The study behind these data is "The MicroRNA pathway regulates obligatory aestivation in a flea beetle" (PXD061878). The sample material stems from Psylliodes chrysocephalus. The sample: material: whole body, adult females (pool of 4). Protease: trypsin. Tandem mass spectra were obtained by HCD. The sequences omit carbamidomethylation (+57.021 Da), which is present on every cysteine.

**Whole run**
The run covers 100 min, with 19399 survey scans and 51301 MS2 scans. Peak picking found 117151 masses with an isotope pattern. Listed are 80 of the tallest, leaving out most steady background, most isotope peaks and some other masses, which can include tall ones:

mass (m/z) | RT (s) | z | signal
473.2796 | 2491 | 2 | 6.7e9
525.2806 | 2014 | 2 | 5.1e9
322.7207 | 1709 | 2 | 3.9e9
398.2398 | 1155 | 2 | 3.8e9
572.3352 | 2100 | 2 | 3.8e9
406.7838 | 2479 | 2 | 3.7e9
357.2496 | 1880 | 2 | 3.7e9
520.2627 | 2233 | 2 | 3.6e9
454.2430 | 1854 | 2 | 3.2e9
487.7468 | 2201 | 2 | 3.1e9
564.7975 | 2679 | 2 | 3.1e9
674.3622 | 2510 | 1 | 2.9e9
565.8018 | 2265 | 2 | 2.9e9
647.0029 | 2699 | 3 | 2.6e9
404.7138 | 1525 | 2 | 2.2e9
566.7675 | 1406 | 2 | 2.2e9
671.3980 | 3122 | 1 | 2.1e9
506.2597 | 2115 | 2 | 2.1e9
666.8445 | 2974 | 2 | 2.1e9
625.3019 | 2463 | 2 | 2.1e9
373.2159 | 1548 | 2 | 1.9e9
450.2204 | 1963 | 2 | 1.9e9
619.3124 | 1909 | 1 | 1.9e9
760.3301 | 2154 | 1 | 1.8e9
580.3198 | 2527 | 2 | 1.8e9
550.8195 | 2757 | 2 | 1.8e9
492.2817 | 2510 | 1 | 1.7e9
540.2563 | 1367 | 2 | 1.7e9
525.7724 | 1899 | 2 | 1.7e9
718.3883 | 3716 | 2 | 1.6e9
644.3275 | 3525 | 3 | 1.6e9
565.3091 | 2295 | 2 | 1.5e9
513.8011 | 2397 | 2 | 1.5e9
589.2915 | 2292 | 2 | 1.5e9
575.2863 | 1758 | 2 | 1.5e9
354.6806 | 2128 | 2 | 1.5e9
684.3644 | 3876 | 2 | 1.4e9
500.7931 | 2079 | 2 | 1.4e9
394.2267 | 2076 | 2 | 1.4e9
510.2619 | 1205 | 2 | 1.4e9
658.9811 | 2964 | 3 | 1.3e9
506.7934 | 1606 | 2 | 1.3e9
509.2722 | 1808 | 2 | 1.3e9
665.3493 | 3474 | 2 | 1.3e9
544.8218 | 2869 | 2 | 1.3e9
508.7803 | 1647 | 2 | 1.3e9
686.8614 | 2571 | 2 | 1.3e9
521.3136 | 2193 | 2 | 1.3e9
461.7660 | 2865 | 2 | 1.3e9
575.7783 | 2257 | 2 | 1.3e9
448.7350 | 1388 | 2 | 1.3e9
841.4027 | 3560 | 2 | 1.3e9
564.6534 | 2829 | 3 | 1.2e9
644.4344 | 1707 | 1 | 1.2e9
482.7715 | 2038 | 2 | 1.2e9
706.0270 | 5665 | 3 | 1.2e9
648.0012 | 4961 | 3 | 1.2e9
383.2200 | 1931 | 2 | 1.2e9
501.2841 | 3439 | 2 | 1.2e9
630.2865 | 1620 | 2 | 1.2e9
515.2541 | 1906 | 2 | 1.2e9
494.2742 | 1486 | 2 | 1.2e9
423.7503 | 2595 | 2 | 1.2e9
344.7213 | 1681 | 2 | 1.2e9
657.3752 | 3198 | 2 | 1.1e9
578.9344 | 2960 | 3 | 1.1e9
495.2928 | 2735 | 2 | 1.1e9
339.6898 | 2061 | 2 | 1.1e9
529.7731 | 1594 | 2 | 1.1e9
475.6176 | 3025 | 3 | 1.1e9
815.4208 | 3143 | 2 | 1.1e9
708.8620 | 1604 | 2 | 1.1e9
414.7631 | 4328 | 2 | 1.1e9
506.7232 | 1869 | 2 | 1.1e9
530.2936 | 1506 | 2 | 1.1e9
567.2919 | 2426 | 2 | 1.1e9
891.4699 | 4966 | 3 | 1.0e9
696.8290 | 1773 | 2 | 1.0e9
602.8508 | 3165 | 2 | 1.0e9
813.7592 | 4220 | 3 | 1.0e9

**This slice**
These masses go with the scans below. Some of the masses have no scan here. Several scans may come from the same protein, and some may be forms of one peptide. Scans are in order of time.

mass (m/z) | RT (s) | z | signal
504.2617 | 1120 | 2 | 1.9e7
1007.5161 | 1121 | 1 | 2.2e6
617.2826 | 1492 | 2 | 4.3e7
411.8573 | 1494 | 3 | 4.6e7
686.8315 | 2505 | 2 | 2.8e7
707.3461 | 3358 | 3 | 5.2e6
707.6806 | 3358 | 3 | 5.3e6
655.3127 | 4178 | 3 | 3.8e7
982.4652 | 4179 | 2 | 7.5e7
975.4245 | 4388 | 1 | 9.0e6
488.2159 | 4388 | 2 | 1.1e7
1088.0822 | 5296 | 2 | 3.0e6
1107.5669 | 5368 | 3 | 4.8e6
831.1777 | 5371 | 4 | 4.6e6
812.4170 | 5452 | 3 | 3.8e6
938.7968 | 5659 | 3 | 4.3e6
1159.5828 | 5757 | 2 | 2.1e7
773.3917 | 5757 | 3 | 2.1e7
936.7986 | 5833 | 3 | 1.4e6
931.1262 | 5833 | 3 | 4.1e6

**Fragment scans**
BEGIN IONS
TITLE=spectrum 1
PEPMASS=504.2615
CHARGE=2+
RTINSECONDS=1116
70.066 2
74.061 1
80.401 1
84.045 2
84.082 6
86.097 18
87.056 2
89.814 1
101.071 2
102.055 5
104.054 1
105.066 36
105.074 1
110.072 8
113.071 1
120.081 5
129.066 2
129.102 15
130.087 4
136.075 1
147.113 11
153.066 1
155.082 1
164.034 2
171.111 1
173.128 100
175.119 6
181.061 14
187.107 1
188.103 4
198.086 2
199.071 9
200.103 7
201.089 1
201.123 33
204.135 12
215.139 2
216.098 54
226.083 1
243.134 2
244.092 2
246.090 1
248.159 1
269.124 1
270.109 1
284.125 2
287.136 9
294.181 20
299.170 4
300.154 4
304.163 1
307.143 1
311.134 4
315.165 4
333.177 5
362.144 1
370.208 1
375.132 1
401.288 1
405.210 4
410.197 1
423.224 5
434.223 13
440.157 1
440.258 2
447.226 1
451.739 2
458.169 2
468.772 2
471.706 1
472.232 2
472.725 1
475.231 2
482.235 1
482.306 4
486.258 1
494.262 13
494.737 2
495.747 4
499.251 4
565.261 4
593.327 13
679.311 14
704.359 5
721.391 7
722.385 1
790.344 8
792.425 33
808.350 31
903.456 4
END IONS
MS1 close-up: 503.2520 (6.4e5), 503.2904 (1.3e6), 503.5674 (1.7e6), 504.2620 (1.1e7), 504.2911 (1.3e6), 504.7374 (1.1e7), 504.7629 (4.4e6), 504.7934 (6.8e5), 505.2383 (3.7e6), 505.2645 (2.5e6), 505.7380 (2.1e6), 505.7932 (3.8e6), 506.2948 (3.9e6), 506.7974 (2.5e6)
Candidate peptides:
1. SQAQVAEFK (0.99)
From: EF-hand domain-containing protein (PSYICH_LOCUS14767, A0A9P0D530)
Assigned peaks:
216.10: b2
792.43: y7
294.18: y2
129.10: y1-18
494.26: y4
593.33: y5
147.11: y1
199.07: b2-17
287.14: b3
721.39: y6
84.08: imm K-17
423.22: y3
120.08: imm F
102.06: imm E
704.36: y6-17
130.09: y1-17
299.17: int(AQV)
300.15: int(VAE)
903.46: y8-17
495.75: parent-17(2+)
188.10: a2
405.21: y3-18
101.07: imm Q
451.74: y8-18(2+)
198.09: b2-18
84.05: imm E-18
370.21: int(AQVA)
270.11: b3-17
269.12: b3-18
447.23: int(VAEF)

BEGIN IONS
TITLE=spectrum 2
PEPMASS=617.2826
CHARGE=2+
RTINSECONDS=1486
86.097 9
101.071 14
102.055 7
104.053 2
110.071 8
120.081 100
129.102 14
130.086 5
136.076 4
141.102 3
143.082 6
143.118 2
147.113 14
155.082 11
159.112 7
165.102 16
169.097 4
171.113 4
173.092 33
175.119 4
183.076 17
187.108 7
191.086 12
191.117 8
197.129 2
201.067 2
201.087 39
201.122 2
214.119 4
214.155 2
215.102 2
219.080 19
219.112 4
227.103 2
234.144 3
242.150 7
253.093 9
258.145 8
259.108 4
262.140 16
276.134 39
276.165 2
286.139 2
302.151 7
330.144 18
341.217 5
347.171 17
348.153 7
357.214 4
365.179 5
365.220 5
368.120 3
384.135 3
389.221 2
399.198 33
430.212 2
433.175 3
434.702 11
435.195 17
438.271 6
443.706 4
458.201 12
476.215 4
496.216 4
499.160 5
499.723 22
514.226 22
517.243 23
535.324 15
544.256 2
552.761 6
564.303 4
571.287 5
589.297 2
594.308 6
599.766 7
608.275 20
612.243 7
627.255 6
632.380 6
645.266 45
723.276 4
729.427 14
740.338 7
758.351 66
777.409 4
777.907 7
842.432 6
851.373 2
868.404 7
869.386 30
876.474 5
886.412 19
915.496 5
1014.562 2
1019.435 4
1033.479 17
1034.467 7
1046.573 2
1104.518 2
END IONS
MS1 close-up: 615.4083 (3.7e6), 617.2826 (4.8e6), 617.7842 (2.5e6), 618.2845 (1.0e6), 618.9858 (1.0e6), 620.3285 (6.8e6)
Candidate peptides:
1. EAFQLMDHDK (0.99)
From: EF-hand domain-containing protein (PSYICH_LOCUS14767, A0A9P0D530)
Assigned peaks:
120.08: imm F
758.35: y6
645.27: y5
201.09: b2
276.13: int(FQ)
173.09: a2
399.20: y3
869.39: y7-17
517.24: y8(2+)
514.23: y4
608.28: parent-18(2+)
886.41: y7
330.14: b3-18
183.08: b2-18
1033.48: y8
435.20: y7-17(2+)
347.17: int(AFQ)
262.14: y2
101.07: imm Q
147.11: y1
129.10: y1-18
458.20: b4-18
434.70: y7-18(2+)
86.10: imm L/I
253.09: int(DH)
191.12: int(AF-28)
110.07: imm H
868.40: y7-18
102.06: a1
348.15: b3
242.15: int(QL)
740.34: y6-18
627.26: y5-18
552.76: y9(2+)
499.16: int(MDHD)
571.29: b5-18
130.09: y1-17
496.22: y4-18
476.22: b4
443.71: y7(2+)
219.11: int(AF)
368.12: int(DHD)
384.14: int(MDH)
104.05: imm M
1104.52: y9
214.16: int(QL-28)
589.30: b5
389.22: int(FQL)
Apparently also in the isolation window: SMVDAPPPPPPK [z=2] - b2 219.08, y3 341.22, b4 433.18, y4 438.27, y5 535.32, y6 632.38, y7 729.43, y9 915.50, y10 1014.56

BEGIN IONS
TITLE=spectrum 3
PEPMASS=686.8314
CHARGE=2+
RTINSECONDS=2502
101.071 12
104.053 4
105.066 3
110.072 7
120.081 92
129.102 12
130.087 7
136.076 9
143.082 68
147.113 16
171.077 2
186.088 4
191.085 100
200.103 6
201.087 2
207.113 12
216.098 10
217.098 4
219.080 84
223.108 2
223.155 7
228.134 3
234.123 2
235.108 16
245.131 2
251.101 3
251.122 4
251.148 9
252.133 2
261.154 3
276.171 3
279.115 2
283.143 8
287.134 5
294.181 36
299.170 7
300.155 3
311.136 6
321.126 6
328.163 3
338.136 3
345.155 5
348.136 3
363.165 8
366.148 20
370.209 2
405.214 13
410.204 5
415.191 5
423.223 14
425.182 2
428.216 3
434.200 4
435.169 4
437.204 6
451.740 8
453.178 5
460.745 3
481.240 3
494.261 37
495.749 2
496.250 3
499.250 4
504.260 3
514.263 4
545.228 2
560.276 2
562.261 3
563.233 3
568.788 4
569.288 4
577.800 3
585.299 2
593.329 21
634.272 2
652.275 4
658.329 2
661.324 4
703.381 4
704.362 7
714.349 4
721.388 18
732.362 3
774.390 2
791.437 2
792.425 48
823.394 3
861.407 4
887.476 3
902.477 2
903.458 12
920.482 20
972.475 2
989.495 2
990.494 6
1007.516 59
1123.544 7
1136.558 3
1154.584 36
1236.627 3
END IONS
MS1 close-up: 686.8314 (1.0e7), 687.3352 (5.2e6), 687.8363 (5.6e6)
Relative to scan 1, this peptide measures about 365.14 Da heavier. Recurring here: that scan's y1, y2, y3, y4, y5, y6 and y7. Shifted by that mass: that scan's b3 to 652.28 (b6 here).
Candidate peptides:
1. SMFSQAQVAEFK (0.99)
From: EF-hand domain-containing protein (PSYICH_LOCUS14767, A0A9P0D530)
Assigned peaks:
191.09: a2
120.08: imm F
219.08: b2
1007.52: y9
792.43: y7
494.26: y4
294.18: y2
1154.58: y10
593.33: y5
920.48: y8
366.15: b3
721.39: y6
235.11: int(FS)
147.11: y1
423.22: y3
405.21: y3-18
129.10: y1-18
101.07: imm Q
207.11: int(FS-28)
903.46: y8-17
216.10: int(SQ)
451.74: y8-18(2+)
363.17: int(FSQ)
704.36: y6-17
299.17: int(AQV)
130.09: y1-17
200.10: int(QA)
990.49: y9-17
345.16: int(FSQ-18)
415.19: int(SQAQ)
453.18: b4
287.13: int(SQA)
569.29: y10-17(2+)
104.05: imm M
652.28: b6
435.17: b4-18
434.20: int(FSQA)
251.12: int(MF-28)
217.10: int(FS-18)
703.38: y6-18
568.79: y10-18(2+)
348.14: b3-18
577.80: y10(2+)
300.16: int(VAE)
276.17: y2-18
328.16: int(QAQ)
504.26: y9(2+)
460.75: y8(2+)
228.13: int(QV)
496.25: y9-17(2+) 13C
428.22: int(QVAE)
563.23: b5-18
495.75: y9-17(2+)
425.18: a4
902.48: y8-18
370.21: int(AQVA)
201.09: int(AE)
279.12: int(MF)

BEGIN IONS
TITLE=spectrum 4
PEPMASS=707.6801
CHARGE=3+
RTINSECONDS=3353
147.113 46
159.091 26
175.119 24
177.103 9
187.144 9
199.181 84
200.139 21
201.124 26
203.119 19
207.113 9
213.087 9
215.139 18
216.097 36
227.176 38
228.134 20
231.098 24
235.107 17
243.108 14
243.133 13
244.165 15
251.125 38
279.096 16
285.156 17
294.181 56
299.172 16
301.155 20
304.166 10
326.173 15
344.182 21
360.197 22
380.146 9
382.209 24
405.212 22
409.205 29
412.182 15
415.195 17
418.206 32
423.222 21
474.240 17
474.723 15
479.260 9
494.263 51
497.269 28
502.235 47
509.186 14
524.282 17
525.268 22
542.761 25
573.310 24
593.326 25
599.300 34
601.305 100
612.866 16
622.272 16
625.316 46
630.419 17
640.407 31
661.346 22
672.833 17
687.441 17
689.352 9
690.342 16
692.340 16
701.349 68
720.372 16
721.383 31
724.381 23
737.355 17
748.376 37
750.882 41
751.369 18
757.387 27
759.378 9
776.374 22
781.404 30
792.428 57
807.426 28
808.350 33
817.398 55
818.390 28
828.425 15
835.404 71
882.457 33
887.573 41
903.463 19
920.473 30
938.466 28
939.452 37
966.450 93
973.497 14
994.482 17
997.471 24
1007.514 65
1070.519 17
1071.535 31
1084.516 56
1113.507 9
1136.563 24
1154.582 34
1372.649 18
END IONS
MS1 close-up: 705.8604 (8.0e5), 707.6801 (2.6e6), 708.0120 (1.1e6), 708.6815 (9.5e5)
Candidate peptides:
1. RSGSNVFSMFSQAQVAEFK selected as M+1 (0.99)
From: EF-hand domain-containing protein (PSYICH_LOCUS14767, A0A9P0D530)
Assigned peaks:
601.31: b6
966.45: b9
835.40: b8
701.35: parent-18(3+)
1007.51: y9
792.43: y7
294.18: y2
817.40: b8-18
494.26: y4
502.24: b5
147.11: y1
748.38: b7
216.10: int(SQ)
1154.58: y10
418.21: b8(2+)
721.38: y6
920.47: y8
409.21: b8-18(2+)
818.39: b8-17
593.33: y5
573.31: a6
1136.56: y10-18
405.21: y3-18
423.22: y3
200.14: int(QV-28)
301.16: b6(2+)
228.13: int(QV)
903.46: y8-17
751.37: y13-18(2+)
1372.65: y12
415.20: int(SQAQ)
474.24: a5
235.11: int(FS)
299.17: int(AQV)
474.72: b9-18(2+)
243.11: b5-17(2+)
1113.51: b10
207.11: int(FS-28)

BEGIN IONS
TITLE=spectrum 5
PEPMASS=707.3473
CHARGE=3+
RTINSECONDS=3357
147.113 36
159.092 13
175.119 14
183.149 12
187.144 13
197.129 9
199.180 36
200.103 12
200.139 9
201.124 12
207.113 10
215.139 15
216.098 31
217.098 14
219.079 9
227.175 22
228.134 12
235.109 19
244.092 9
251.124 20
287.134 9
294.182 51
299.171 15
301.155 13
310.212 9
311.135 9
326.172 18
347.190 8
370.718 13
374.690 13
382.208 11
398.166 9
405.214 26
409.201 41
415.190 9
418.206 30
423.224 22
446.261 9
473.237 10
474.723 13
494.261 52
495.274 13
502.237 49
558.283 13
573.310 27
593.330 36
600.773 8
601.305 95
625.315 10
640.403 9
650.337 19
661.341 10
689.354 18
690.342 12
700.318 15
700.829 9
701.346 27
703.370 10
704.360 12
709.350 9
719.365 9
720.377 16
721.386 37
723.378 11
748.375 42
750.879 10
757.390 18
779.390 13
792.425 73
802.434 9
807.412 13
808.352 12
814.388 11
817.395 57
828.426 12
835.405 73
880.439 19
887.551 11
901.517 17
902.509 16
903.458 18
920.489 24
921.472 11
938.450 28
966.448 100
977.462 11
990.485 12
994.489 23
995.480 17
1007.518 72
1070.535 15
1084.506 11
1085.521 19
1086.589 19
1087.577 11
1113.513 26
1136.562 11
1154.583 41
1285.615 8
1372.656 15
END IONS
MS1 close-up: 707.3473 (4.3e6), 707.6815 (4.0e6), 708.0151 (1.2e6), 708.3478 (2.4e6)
Against scan 3, the neutral mass is about 747.37 Da heavier. The peaks in common include that scan's y3, y4, y5, y6, y7, y8, y9 and y10. Moved by the same mass: scan 3's b2 to 966.45 (b9 here), b3 to 1113.51 (b10 here).
Candidate peptides:
1. RSGSNVFSMFSQAQVAEFK (0.99)
From: EF-hand domain-containing protein (PSYICH_LOCUS14767, A0A9P0D530)
Assigned peaks:
966.45: b9
601.31: b6
792.43: y7
835.41: b8
1007.52: y9
817.40: b8-18
494.26: y4
294.18: y2
502.24: b5
748.38: b7
1154.58: y10
409.20: b8-18(2+)
721.39: y6
593.33: y5
147.11: y1
216.10: int(SQ)
418.21: b8(2+)
938.45: a9
573.31: a6
701.35: parent-18(3+)
405.21: y3-18
1113.51: b10
920.49: y8
423.22: y3
235.11: int(FS)
1085.52: a10
903.46: y8-17
720.38: a7
700.32: b13(2+)
299.17: int(AQV)
1372.66: y12
217.10: int(FS-18)
301.16: b6(2+)
807.41: a8
374.69: b7(2+)
474.72: b9-18(2+)
200.10: int(QA)
704.36: y6-17
228.13: int(QV)
990.49: y9-17
1136.56: y10-18
703.37: y6-18
207.11: int(FS-28)
200.14: int(QV-28)
415.19: int(SQAQ)
287.13: int(SQA)
219.08: int(SM)
1285.62: y11
600.77: b11(2+)
Apparently also in the isolation window: LSKDNPLENLNTAFDVAEK [z=3] - b2 201.12, y3 347.19, y4 446.26, y7 779.39, y8 880.44, y9 994.49

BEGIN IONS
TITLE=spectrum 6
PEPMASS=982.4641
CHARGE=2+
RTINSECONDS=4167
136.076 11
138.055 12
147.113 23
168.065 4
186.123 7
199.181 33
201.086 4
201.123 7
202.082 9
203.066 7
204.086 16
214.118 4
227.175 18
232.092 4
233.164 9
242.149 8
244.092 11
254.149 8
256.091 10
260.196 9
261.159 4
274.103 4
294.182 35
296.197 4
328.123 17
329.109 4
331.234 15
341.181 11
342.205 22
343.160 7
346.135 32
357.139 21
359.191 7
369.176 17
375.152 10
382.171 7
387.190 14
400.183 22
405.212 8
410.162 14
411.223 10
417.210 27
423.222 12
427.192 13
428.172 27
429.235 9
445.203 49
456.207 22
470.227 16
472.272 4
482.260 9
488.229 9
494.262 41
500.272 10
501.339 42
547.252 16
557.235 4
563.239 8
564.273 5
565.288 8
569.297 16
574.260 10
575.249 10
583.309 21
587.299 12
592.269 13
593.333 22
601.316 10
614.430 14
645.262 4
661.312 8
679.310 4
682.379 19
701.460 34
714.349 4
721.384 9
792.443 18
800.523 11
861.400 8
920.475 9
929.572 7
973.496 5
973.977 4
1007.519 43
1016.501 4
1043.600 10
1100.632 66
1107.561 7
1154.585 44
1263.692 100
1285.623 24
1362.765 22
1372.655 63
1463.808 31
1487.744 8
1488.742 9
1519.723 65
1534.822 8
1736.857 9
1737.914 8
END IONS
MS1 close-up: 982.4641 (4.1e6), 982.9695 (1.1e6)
Against scan 5, the neutral mass is about 156.11 Da lighter. The peaks in common include scan 5's y4, y5, y6, y8, y9, y10, y11 and y12. Moved by the same mass: that scan's b5 to 346.14 (b4 here), b6 to 445.20 (b5 here), b7 to 592.27 (b6 here), b8 to 679.31 (b7 here).
Candidate peptides:
1. SGSNVFSMFSQAQVAEFK (0.99)
From: EF-hand domain-containing protein (PSYICH_LOCUS14767, A0A9P0D530)
Assigned peaks:
1519.72: y13
1372.66: y12
445.20: b5
1154.59: y10
1007.52: y9
494.26: y4
294.18: y2
346.14: b4
417.21: a5
428.17: b5-17
1285.62: y11
147.11: y1
593.33: y5
328.12: b4-18
592.27: b6
427.19: b5-18
423.22: y3
575.25: b6-17
574.26: b6-18
721.38: y6
920.48: y8
405.21: y3-18
564.27: a6
329.11: b4-17
679.31: b7
232.09: b3

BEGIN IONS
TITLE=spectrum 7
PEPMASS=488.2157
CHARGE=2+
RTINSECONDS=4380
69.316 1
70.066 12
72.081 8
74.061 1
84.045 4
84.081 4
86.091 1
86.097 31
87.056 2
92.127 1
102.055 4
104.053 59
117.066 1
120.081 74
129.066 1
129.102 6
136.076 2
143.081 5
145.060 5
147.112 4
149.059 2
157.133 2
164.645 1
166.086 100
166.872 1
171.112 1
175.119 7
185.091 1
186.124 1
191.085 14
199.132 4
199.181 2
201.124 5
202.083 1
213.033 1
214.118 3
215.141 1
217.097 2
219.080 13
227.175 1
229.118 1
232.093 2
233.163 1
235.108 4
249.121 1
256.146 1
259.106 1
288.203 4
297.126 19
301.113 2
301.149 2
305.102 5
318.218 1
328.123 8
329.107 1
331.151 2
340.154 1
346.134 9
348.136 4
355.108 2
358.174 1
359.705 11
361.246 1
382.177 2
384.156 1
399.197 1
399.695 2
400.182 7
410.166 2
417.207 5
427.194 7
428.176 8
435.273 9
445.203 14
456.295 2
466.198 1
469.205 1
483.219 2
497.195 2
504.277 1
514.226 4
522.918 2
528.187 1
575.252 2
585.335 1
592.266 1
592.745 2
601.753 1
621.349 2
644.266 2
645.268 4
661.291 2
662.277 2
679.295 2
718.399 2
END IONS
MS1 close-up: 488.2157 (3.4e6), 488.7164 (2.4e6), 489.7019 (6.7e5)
Relative to scan 6, this peptide measures about 988.50 Da lighter. Shared peaks include scan 6's b3, b4, b5, b6 and b7. Shifted by that mass: scan 6's y10 to 166.09 (y1 here), y11 to 297.13 (y2 here), y12 to 384.16 (y3 here).
Candidate peptides:
1. SGSNVFSMF (0.99)
From: EF-hand domain-containing protein (PSYICH_LOCUS14767, A0A9P0D530)
Assigned peaks:
166.09: y1
120.08: imm F
104.05: imm M
297.13: y2
445.20: b5
191.09: int(SM-28)
219.08: int(SM)
346.13: b4
428.18: b5-17
72.08: imm V
328.12: b4-18
427.19: b5-18
417.21: a5
145.06: b2
235.11: int(FS)
214.12: int(NV)
575.25: b6-17
661.29: b7-18
217.10: int(FS-18)
87.06: imm N
232.09: b3
662.28: b7-17
679.30: b7
301.15: int(SNV)
358.17: int(GSNV)
202.08: int(SN)
186.12: int(NV-28)
384.16: y3
592.27: b6
117.07: a2
329.11: b4-17

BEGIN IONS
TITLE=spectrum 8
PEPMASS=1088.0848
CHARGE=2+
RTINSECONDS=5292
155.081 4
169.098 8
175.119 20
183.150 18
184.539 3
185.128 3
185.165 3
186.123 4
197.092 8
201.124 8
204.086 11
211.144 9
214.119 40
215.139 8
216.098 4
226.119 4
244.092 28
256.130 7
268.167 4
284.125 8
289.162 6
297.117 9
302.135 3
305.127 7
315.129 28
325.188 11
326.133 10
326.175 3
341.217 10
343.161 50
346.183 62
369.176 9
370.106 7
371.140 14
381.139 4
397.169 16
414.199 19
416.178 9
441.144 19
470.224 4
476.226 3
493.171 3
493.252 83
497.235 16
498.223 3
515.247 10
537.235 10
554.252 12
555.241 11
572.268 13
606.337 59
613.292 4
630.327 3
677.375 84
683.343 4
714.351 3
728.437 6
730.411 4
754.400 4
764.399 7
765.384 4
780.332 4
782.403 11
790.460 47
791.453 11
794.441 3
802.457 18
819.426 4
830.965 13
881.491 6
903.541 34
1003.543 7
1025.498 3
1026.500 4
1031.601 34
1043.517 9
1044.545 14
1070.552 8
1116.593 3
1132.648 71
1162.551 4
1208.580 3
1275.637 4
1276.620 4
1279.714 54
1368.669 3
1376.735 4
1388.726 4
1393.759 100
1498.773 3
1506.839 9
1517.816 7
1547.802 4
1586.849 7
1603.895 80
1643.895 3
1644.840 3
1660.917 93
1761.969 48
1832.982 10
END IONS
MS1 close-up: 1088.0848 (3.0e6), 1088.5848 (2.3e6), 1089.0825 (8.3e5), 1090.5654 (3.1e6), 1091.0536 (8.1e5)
Candidate peptides:
1. VNEATGPINFTQLLALFGNR (0.99)
From: EF-hand domain-containing protein (PSYICH_LOCUS14767, A0A9P0D530)
Assigned peaks:
1393.76: y12
1660.92: y15
677.38: y6
493.25: y4
1603.90: y14
1132.65: y10
346.18: y3
606.34: y5
1279.71: y11
343.16: b3
1761.97: y16
790.46: y7
214.12: b2
1031.60: y9
903.54: y8
315.13: int(NEA)
244.09: int(NE)
175.12: y1
414.20: b4
802.46: y14(2+)
183.15: int(PI-28)
397.17: b4-17
497.24: b5-18
572.27: b6
830.97: y15(2+)
554.25: b6-18
555.24: b6-17
325.19: int(PIN)
782.40: b8
515.25: b5
326.13: b3-17
1506.84: y13
416.18: int(NEAT)
211.14: int(PI)
1043.52: b10
297.12: int(NEA-18)
197.09: b2-17
284.13: int(EAT-18)
256.13: int(TGP)
764.40: b8-18
881.49: y16(2+)
289.16: y2
1376.74: y12-17
268.17: int(GPI)
216.10: int(NE-28)
186.12: a2
765.38: b8-17
155.08: int(GP)
1643.90: y15-17
1368.67: b13-17
476.23: y4-17
1025.50: b10-18
498.22: b5-17
185.13: int(LA)
302.14: int(EAT)

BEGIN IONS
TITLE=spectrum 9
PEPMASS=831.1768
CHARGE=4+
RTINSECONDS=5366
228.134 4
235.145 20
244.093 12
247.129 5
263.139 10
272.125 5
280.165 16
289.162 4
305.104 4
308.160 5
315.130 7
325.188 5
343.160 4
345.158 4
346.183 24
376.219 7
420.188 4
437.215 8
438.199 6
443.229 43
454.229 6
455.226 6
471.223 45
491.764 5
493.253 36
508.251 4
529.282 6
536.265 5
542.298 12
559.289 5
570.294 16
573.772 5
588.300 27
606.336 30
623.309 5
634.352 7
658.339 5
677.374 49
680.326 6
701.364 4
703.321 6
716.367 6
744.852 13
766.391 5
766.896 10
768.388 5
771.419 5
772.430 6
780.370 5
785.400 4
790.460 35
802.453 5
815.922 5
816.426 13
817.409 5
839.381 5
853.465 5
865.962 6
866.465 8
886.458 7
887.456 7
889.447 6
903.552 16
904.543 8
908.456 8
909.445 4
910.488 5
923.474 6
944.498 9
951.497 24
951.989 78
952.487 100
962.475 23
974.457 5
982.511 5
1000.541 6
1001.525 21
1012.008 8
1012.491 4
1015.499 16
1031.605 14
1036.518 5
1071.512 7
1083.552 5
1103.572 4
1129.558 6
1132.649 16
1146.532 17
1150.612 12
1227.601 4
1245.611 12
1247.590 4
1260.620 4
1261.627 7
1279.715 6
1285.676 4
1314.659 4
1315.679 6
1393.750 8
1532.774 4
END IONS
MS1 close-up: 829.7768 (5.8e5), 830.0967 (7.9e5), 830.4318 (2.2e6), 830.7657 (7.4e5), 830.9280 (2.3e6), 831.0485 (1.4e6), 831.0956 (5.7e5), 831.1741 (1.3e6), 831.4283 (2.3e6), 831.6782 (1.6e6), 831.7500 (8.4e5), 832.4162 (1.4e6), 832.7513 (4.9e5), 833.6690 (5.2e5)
Candidate peptides:
1. LASEKELDEMVNEATGPINFTQLLALFGNR selected as M+1 (0.99)
From: EF-hand domain-containing protein (PSYICH_LOCUS14767, A0A9P0D530)
Assigned peaks:
677.37: y6
493.25: y4
790.46: y7
606.34: y5
346.18: y3
1146.53: b10
1015.50: b9
1132.65: y10
903.55: y8
1031.61: y9
744.85: b13(2+)
1245.61: b11
1393.75: y12
887.46: b8 13C
315.13: int(NEA)
886.46: b8
680.33: b12(2+)
1279.72: y11
247.13: y4(2+)
325.19: int(PIN)
573.77: b10(2+)
771.42: b7
780.37: b14(2+)
802.45: y14(2+)
623.31: b11(2+)
658.34: b6
289.16: y2
508.25: b9(2+)
343.16: int(VNE)
701.36: int(PINFTQ)
345.16: int(MVN)
1012.49: b19-18(2+)
1227.60: b11-18

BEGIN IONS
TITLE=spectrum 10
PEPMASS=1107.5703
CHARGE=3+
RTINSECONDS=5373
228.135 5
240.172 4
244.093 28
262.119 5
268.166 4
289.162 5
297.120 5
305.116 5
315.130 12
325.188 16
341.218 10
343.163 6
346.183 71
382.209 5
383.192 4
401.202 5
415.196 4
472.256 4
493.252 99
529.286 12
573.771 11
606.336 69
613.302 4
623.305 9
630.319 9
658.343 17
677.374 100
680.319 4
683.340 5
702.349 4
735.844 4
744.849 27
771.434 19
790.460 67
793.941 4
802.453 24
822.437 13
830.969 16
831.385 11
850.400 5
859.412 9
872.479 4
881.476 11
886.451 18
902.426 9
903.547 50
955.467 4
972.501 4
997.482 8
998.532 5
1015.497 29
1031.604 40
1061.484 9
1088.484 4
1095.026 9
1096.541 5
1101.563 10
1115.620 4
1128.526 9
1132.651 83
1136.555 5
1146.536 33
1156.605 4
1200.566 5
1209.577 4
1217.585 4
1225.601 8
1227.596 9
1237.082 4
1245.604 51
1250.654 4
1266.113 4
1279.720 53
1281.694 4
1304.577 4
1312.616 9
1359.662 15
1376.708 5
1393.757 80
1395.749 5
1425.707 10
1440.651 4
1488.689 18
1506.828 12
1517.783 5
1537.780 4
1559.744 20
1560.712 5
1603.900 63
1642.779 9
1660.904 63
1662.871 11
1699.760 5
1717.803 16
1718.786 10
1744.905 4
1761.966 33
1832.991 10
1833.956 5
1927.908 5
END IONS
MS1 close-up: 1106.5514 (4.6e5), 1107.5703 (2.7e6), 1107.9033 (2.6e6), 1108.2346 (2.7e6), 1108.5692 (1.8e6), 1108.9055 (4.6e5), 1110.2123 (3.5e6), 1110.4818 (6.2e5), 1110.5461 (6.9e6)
Relative to scan 8, this peptide measures about 1145.53 Da heavier. Shared peaks include scan 8's y12, y13, y14, y14(2+), y15, y15(2+), y16 and y16(2+). Shifted by that mass: that scan's b2 to 1359.66 (b12 here), b3 to 1488.69 (b13 here), b4 to 1559.74 (b14 here), b6 to 1717.80 (b16 here), b8 to 1927.91 (b18 here).
Candidate peptides:
1. LASEKELDEMVNEATGPINFTQLLALFGNR (0.99)
From: EF-hand domain-containing protein (PSYICH_LOCUS14767, A0A9P0D530)
Assigned peaks:
677.37: y6
493.25: y4
1132.65: y10
1393.76: y12
346.18: y3
606.34: y5
790.46: y7
1603.90: y14
1660.90: y15
1279.72: y11
1245.60: b11
903.55: y8
1031.60: y9
1761.97: y16
1146.54: b10
1015.50: b9
244.09: int(NE)
744.85: b13(2+)
802.45: y14(2+)
1559.74: b14
771.43: b7
886.45: b8
1488.69: b13
658.34: b6
325.19: int(PIN)
830.97: y15(2+)
1717.80: b16
1359.66: b12
315.13: int(NEA)
1506.83: y13
881.48: y16(2+)
573.77: b10(2+)
1832.99: y17
1101.56: parent-18(3+)
1642.78: b15-18
1227.60: b11-18
1128.53: b10-18
623.31: b11(2+)
1095.03: b20(2+)
859.41: b16(2+)
997.48: b9-18
343.16: int(VNE)
289.16: y2
228.14: int(IN)
382.21: int(GPIN)
1136.56: b21-18(2+)
850.40: b16-18(2+)
297.12: int(NEA-18)
1927.91: b18
401.20: b4
262.12: int(NF)
1200.57: b22-18(2+)
680.32: b12(2+)
793.94: y14-17(2+)
1266.11: b23(2+)
383.19: b4-18
472.26: int(PINF)
1209.58: b22(2+)
735.84: b13-18(2+)
872.48: y16-18(2+)
268.17: int(GPI)
1115.62: y10-17
955.47: b18-18(2+)

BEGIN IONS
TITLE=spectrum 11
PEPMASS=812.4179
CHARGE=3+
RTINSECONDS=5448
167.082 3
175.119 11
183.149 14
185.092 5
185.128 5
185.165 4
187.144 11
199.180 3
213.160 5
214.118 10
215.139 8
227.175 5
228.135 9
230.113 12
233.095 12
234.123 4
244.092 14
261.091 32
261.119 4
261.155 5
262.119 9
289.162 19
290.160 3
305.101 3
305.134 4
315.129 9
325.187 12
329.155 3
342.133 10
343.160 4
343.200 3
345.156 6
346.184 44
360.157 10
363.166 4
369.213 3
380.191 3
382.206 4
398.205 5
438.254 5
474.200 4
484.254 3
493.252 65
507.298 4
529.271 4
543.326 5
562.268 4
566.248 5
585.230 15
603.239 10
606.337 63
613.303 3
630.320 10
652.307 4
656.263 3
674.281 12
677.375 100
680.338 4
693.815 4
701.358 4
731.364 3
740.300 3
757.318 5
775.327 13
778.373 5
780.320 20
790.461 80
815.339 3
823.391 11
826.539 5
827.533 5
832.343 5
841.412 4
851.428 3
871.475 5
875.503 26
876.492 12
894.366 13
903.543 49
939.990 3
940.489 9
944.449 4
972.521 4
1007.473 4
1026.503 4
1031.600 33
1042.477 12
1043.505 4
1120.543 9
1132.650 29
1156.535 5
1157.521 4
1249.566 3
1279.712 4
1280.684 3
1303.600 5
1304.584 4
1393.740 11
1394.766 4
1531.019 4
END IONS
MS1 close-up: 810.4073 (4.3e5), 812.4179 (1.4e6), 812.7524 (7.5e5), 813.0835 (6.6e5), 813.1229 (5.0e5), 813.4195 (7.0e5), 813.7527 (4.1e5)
Compared with scan 8, this peptide measures about 260.08 Da heavier. Shared peaks include scan 8's y5, y6, y7, y8, y9, y10, y11 and y12. Shifted by that mass: scan 8's b2 to 474.20 (b4 here), b3 to 603.24 (b5 here), b4 to 674.28 (b6 here), b5 to 775.33 (b7 here), b6 to 832.34 (b8 here).
Candidate peptides:
1. EMVNEATGPINFTQLLALFGNR (0.99)
From: EF-hand domain-containing protein (PSYICH_LOCUS14767, A0A9P0D530)
Assigned peaks:
677.38: y6
790.46: y7
493.25: y4
606.34: y5
903.54: y8
346.18: y3
1031.60: y9
261.09: b2
1132.65: y10
289.16: y2
585.23: b5-18
244.09: int(NE)
775.33: b7
1042.48: b10
233.10: a2
674.28: b6
325.19: int(PIN)
230.11: int(TQ)
175.12: y1
1393.74: y12
214.12: int(VN)
360.16: b3
603.24: b5
228.14: int(IN)
262.12: int(NF)
315.13: int(NEA)
345.16: int(NFT-18)
757.32: b7-18
832.34: b8
227.18: int(LL)
1156.54: b11
185.13: int(LA)
1303.60: b12
343.16: int(VNE)
363.17: int(NFT)
1279.71: y11
701.36: int(PINFTQ)
474.20: b4
234.12: int(NF-28)
382.21: int(GPIN)
972.52: y18-18(2+)
329.16: y3-17
199.18: int(LL-28)
656.26: b6-18
343.20: int(TQL)
369.21: int(TGPI)

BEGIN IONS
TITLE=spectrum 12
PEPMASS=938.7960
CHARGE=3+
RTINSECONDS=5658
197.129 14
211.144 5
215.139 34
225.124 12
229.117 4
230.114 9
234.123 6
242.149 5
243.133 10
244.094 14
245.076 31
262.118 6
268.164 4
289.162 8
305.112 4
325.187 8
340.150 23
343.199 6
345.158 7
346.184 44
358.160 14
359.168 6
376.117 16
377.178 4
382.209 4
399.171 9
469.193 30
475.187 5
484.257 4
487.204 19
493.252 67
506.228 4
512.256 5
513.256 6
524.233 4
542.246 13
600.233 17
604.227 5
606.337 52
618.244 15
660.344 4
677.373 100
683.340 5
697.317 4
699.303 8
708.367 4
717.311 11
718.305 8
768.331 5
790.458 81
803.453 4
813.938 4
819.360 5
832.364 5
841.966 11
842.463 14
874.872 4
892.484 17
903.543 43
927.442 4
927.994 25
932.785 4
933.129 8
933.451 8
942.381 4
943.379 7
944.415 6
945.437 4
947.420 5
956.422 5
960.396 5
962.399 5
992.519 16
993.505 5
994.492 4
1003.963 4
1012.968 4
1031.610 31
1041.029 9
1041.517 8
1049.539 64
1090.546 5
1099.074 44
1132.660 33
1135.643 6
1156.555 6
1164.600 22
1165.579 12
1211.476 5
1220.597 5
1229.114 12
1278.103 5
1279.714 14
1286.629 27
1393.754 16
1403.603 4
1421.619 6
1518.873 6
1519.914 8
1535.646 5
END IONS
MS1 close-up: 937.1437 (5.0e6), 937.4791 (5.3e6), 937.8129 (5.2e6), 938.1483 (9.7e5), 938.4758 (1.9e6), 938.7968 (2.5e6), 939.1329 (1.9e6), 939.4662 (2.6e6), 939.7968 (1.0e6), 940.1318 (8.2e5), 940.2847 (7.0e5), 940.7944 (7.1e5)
Candidate peptides: not identified

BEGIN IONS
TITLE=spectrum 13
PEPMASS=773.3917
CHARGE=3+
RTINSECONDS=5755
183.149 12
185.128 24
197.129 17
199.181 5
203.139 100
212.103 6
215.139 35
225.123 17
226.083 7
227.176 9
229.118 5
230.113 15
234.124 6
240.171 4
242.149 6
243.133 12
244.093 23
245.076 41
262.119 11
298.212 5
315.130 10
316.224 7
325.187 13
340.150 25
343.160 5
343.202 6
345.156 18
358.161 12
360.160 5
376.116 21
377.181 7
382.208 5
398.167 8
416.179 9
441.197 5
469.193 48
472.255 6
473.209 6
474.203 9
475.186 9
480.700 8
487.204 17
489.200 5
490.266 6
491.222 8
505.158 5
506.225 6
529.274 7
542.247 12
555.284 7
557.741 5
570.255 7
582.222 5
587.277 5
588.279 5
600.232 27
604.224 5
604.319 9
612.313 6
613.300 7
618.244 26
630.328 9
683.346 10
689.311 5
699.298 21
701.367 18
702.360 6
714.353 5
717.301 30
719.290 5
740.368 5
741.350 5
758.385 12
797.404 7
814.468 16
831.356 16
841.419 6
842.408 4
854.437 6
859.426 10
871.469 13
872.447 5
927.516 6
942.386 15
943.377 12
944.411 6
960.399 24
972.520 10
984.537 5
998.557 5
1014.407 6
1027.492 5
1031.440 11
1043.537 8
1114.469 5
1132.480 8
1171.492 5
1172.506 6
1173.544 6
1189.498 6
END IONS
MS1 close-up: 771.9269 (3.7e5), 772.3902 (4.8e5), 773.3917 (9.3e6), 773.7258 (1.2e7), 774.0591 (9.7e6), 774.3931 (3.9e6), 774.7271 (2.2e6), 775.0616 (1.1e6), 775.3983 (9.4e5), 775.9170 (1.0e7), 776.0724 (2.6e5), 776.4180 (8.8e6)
Candidate peptides:
1. ELDEMVNEATGPINFTQLLAL (0.99)
From: EF-hand domain-containing protein (PSYICH_LOCUS14767, A0A9P0D530)
Assigned peaks:
203.14: y2
469.19: b4-18
245.08: int(DE)
215.14: a2
600.23: b5-18
618.24: b5
340.15: b3-18
185.13: y2-18
960.40: b8
244.09: int(NE)
376.12: int(DEM)
699.30: b6-18
345.16: int(MVN)
701.37: int(PINFTQ)
225.12: b2-18
487.20: b4
831.36: b7
942.39: b8-18
230.11: int(TQ)
325.19: int(PIN)
243.13: b2
943.38: b8-17
358.16: b3
1031.44: b9
262.12: int(NF)
315.13: int(NEA)
227.18: int(LL)
475.19: int(DEMV)
416.18: int(NEAT)
474.20: int(EMVN)
491.22: int(NFTQ)
1132.48: b10
316.22: y3
226.08: int(NE-18)
377.18: int(FTQ)
234.12: int(NF-28)
242.15: int(QL)
1014.41: b9-17
472.26: int(PINF)
212.10: int(TQ-18)
1189.50: b11
1172.51: b11-18 13C
490.27: int(FTQL)
489.20: int(LDEM)
1171.49: b11-18
343.16: int(VNE)
382.21: int(GPIN)
229.12: int(LD)
199.18: int(LL-28)
1114.47: b10-18
298.21: y3-18
360.16: int(EMV)

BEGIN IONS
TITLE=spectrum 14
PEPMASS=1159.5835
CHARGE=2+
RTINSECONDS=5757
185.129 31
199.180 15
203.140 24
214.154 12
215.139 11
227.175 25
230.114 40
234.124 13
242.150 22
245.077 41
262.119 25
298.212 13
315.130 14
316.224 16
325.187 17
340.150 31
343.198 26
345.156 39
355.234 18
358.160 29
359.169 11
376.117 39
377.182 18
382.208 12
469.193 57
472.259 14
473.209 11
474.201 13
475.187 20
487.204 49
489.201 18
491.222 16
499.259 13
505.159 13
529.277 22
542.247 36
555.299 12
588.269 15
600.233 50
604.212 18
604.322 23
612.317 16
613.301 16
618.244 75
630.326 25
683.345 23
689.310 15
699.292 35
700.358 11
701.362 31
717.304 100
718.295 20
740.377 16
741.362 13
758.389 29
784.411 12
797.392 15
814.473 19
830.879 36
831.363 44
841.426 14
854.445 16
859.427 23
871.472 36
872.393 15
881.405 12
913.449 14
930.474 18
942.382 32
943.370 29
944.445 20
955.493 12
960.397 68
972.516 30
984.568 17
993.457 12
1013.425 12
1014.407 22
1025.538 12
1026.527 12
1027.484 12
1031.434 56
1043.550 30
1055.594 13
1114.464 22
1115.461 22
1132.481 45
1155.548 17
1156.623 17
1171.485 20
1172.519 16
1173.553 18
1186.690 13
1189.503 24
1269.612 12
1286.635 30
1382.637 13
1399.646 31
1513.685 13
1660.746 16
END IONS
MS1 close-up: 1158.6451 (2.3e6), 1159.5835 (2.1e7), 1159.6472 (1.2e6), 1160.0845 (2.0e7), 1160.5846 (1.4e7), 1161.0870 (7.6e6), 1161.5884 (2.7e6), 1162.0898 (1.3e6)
Same neutral mass as scan 13, in a different charge state and at about the same time. The peaks in common include scan 13's b5, b7, b8, b9, b10, b11, y2 and y3.
Candidate peptides:
1. ELDEMVNEATGPINFTQLLAL (0.99)
From: EF-hand domain-containing protein (PSYICH_LOCUS14767, A0A9P0D530)
Assigned peaks:
618.24: b5
960.40: b8
469.19: b4-18
1031.43: b9
600.23: b5-18
487.20: b4
1132.48: b10
831.36: b7
245.08: int(DE)
230.11: int(TQ)
376.12: int(DEM)
942.38: b8-18
701.36: int(PINFTQ)
185.13: y2-18
1399.65: b13
340.15: b3-18
358.16: b3
943.37: b8-17
343.20: int(TQL)
262.12: int(NF)
227.18: int(LL)
203.14: y2
1189.50: b11
1115.46: b10-17
1114.46: b10-18
242.15: int(QL)
1014.41: b9-17
1171.49: b11-18
475.19: int(DEMV)
489.20: int(LDEM)
355.23: int(QLL)
377.18: int(FTQ)
325.19: int(PIN)
1660.75: b15
491.22: int(NFTQ)
316.22: y3
199.18: int(LL-28)
315.13: int(NEA)
472.26: int(PINF)
234.12: int(NF-28)
298.21: y3-18
474.20: int(EMVN)
1186.69: y11
1513.69: b14
214.15: int(QL-28)
1013.43: b9-18
382.21: int(GPIN)
215.14: a2
359.17: int(FTQ-18)

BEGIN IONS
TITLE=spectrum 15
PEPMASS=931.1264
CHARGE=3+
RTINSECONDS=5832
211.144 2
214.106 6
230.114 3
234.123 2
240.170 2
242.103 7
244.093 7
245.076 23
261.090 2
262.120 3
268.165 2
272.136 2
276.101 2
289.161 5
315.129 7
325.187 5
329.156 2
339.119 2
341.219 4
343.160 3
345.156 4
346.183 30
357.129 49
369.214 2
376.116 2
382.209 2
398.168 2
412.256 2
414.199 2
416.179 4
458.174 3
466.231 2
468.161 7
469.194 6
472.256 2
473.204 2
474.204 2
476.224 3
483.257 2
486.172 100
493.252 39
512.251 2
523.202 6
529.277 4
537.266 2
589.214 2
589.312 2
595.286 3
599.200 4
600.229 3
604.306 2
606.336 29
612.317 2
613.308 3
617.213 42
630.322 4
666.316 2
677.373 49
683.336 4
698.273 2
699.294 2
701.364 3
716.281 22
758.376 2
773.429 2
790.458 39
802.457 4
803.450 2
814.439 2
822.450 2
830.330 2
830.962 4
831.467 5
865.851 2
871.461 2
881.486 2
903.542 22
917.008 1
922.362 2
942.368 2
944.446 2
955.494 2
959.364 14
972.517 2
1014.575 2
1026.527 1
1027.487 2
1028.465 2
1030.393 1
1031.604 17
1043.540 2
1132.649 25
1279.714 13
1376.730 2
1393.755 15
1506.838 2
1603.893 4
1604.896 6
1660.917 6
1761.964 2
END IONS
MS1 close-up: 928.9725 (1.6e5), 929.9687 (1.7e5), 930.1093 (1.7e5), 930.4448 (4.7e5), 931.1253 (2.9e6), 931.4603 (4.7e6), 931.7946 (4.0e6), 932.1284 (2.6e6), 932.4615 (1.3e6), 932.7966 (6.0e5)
Candidate peptides: none found

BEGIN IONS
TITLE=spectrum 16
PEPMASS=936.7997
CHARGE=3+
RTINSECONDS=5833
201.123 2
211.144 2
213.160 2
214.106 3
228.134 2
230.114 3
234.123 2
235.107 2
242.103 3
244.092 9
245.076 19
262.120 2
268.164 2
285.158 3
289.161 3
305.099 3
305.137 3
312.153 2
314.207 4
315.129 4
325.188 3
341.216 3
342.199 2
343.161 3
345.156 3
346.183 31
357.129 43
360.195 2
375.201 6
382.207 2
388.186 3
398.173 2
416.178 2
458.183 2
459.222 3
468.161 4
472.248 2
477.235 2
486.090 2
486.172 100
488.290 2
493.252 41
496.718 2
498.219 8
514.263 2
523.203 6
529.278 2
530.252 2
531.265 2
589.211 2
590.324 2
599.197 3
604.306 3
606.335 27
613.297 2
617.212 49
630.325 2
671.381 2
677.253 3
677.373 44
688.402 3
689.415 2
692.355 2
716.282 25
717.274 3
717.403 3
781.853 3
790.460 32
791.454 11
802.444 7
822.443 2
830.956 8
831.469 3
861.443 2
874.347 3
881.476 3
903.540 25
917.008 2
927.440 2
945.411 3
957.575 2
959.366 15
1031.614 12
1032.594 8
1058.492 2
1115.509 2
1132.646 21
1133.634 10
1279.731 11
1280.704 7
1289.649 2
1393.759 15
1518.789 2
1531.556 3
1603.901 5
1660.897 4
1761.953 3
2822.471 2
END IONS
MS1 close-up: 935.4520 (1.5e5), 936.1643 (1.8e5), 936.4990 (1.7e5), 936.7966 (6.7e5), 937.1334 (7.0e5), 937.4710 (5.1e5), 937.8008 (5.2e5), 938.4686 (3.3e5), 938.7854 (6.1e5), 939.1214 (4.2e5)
Against scan 11, this peptide measures about 373.15 Da heavier. The peaks in common include that scan's y5, y6, y7, y8, y9, y10, y11 and y12.
Candidate peptides:
1. ELDEM(ox)VNEATGPINFTQLLALFGNR (0.99)
From: EF-hand domain-containing protein (PSYICH_LOCUS14767, A0A9P0D530)
Assigned peaks:
677.37: y6
493.25: y4
790.46: y7
346.18: y3
606.34: y5
903.54: y8
1132.65: y10
245.08: int(DE)
959.37: b8-17
1393.76: y12
1031.61: y9
1279.73: y11
244.09: int(NE)
830.96: y15(2+)
802.44: y14(2+)
375.20: int(INF)
1603.90: y14
1660.90: y15
315.13: int(NEA)
881.48: y16(2+)
230.11: int(TQ)
325.19: int(PIN)
289.16: y2
343.16: int(VNE)
1761.95: y16
268.16: int(GPI)
262.12: int(NF)
917.01: y17(2+)
228.13: int(IN)
382.21: int(GPIN)
211.14: int(PI)
234.12: int(NF-28)
416.18: int(NEAT)
822.44: y15-17(2+)

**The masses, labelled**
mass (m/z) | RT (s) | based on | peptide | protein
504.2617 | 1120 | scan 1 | SQAQVAEFK | EF-hand domain-containing protein (A0A9P0D530)
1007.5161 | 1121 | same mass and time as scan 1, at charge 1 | SQAQVAEFK | EF-hand domain-containing protein (A0A9P0D530)
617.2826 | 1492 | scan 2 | EAFQLMDHDK | EF-hand domain-containing protein (A0A9P0D530)
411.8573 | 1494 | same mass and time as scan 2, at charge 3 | EAFQLMDHDK | EF-hand domain-containing protein (A0A9P0D530)
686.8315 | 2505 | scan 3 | SMFSQAQVAEFK | EF-hand domain-containing protein (A0A9P0D530)
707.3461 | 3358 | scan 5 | RSGSNVFSMFSQAQVAEFK | EF-hand domain-containing protein (A0A9P0D530)
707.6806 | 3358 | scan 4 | RSGSNVFSMFSQAQVAEFK selected as M+1 | EF-hand domain-containing protein (A0A9P0D530)
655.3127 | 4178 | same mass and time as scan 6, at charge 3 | SGSNVFSMFSQAQVAEFK | EF-hand domain-containing protein (A0A9P0D530)
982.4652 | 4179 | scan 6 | SGSNVFSMFSQAQVAEFK | EF-hand domain-containing protein (A0A9P0D530)
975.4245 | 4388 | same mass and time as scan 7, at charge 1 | SGSNVFSMF | EF-hand domain-containing protein (A0A9P0D530)
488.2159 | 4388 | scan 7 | SGSNVFSMF | EF-hand domain-containing protein (A0A9P0D530)
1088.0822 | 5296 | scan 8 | VNEATGPINFTQLLALFGNR | EF-hand domain-containing protein (A0A9P0D530)
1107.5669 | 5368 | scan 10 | LASEKELDEMVNEATGPINFTQLLALFGNR | EF-hand domain-containing protein (A0A9P0D530)
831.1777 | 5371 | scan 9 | LASEKELDEMVNEATGPINFTQLLALFGNR selected as M+1 | EF-hand domain-containing protein (A0A9P0D530)
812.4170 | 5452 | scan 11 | EMVNEATGPINFTQLLALFGNR | EF-hand domain-containing protein (A0A9P0D530)
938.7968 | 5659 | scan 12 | unassigned | -
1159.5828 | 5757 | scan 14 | ELDEMVNEATGPINFTQLLAL | EF-hand domain-containing protein (A0A9P0D530)
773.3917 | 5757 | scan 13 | ELDEMVNEATGPINFTQLLAL | EF-hand domain-containing protein (A0A9P0D530)
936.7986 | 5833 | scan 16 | ELDEM(ox)VNEATGPINFTQLLALFGNR | EF-hand domain-containing protein (A0A9P0D530)
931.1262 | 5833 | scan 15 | unassigned | -

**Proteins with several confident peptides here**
- Scans 1, 2, 3, 4, 5, 6, 7, 8, 9, 10, 11, 13, 14 and 16: 11 peptides of EF-hand domain-containing protein (PSYICH_LOCUS14767, A0A9P0D530). These scans cover residues 40-68 and 87-116 of its 198 residues.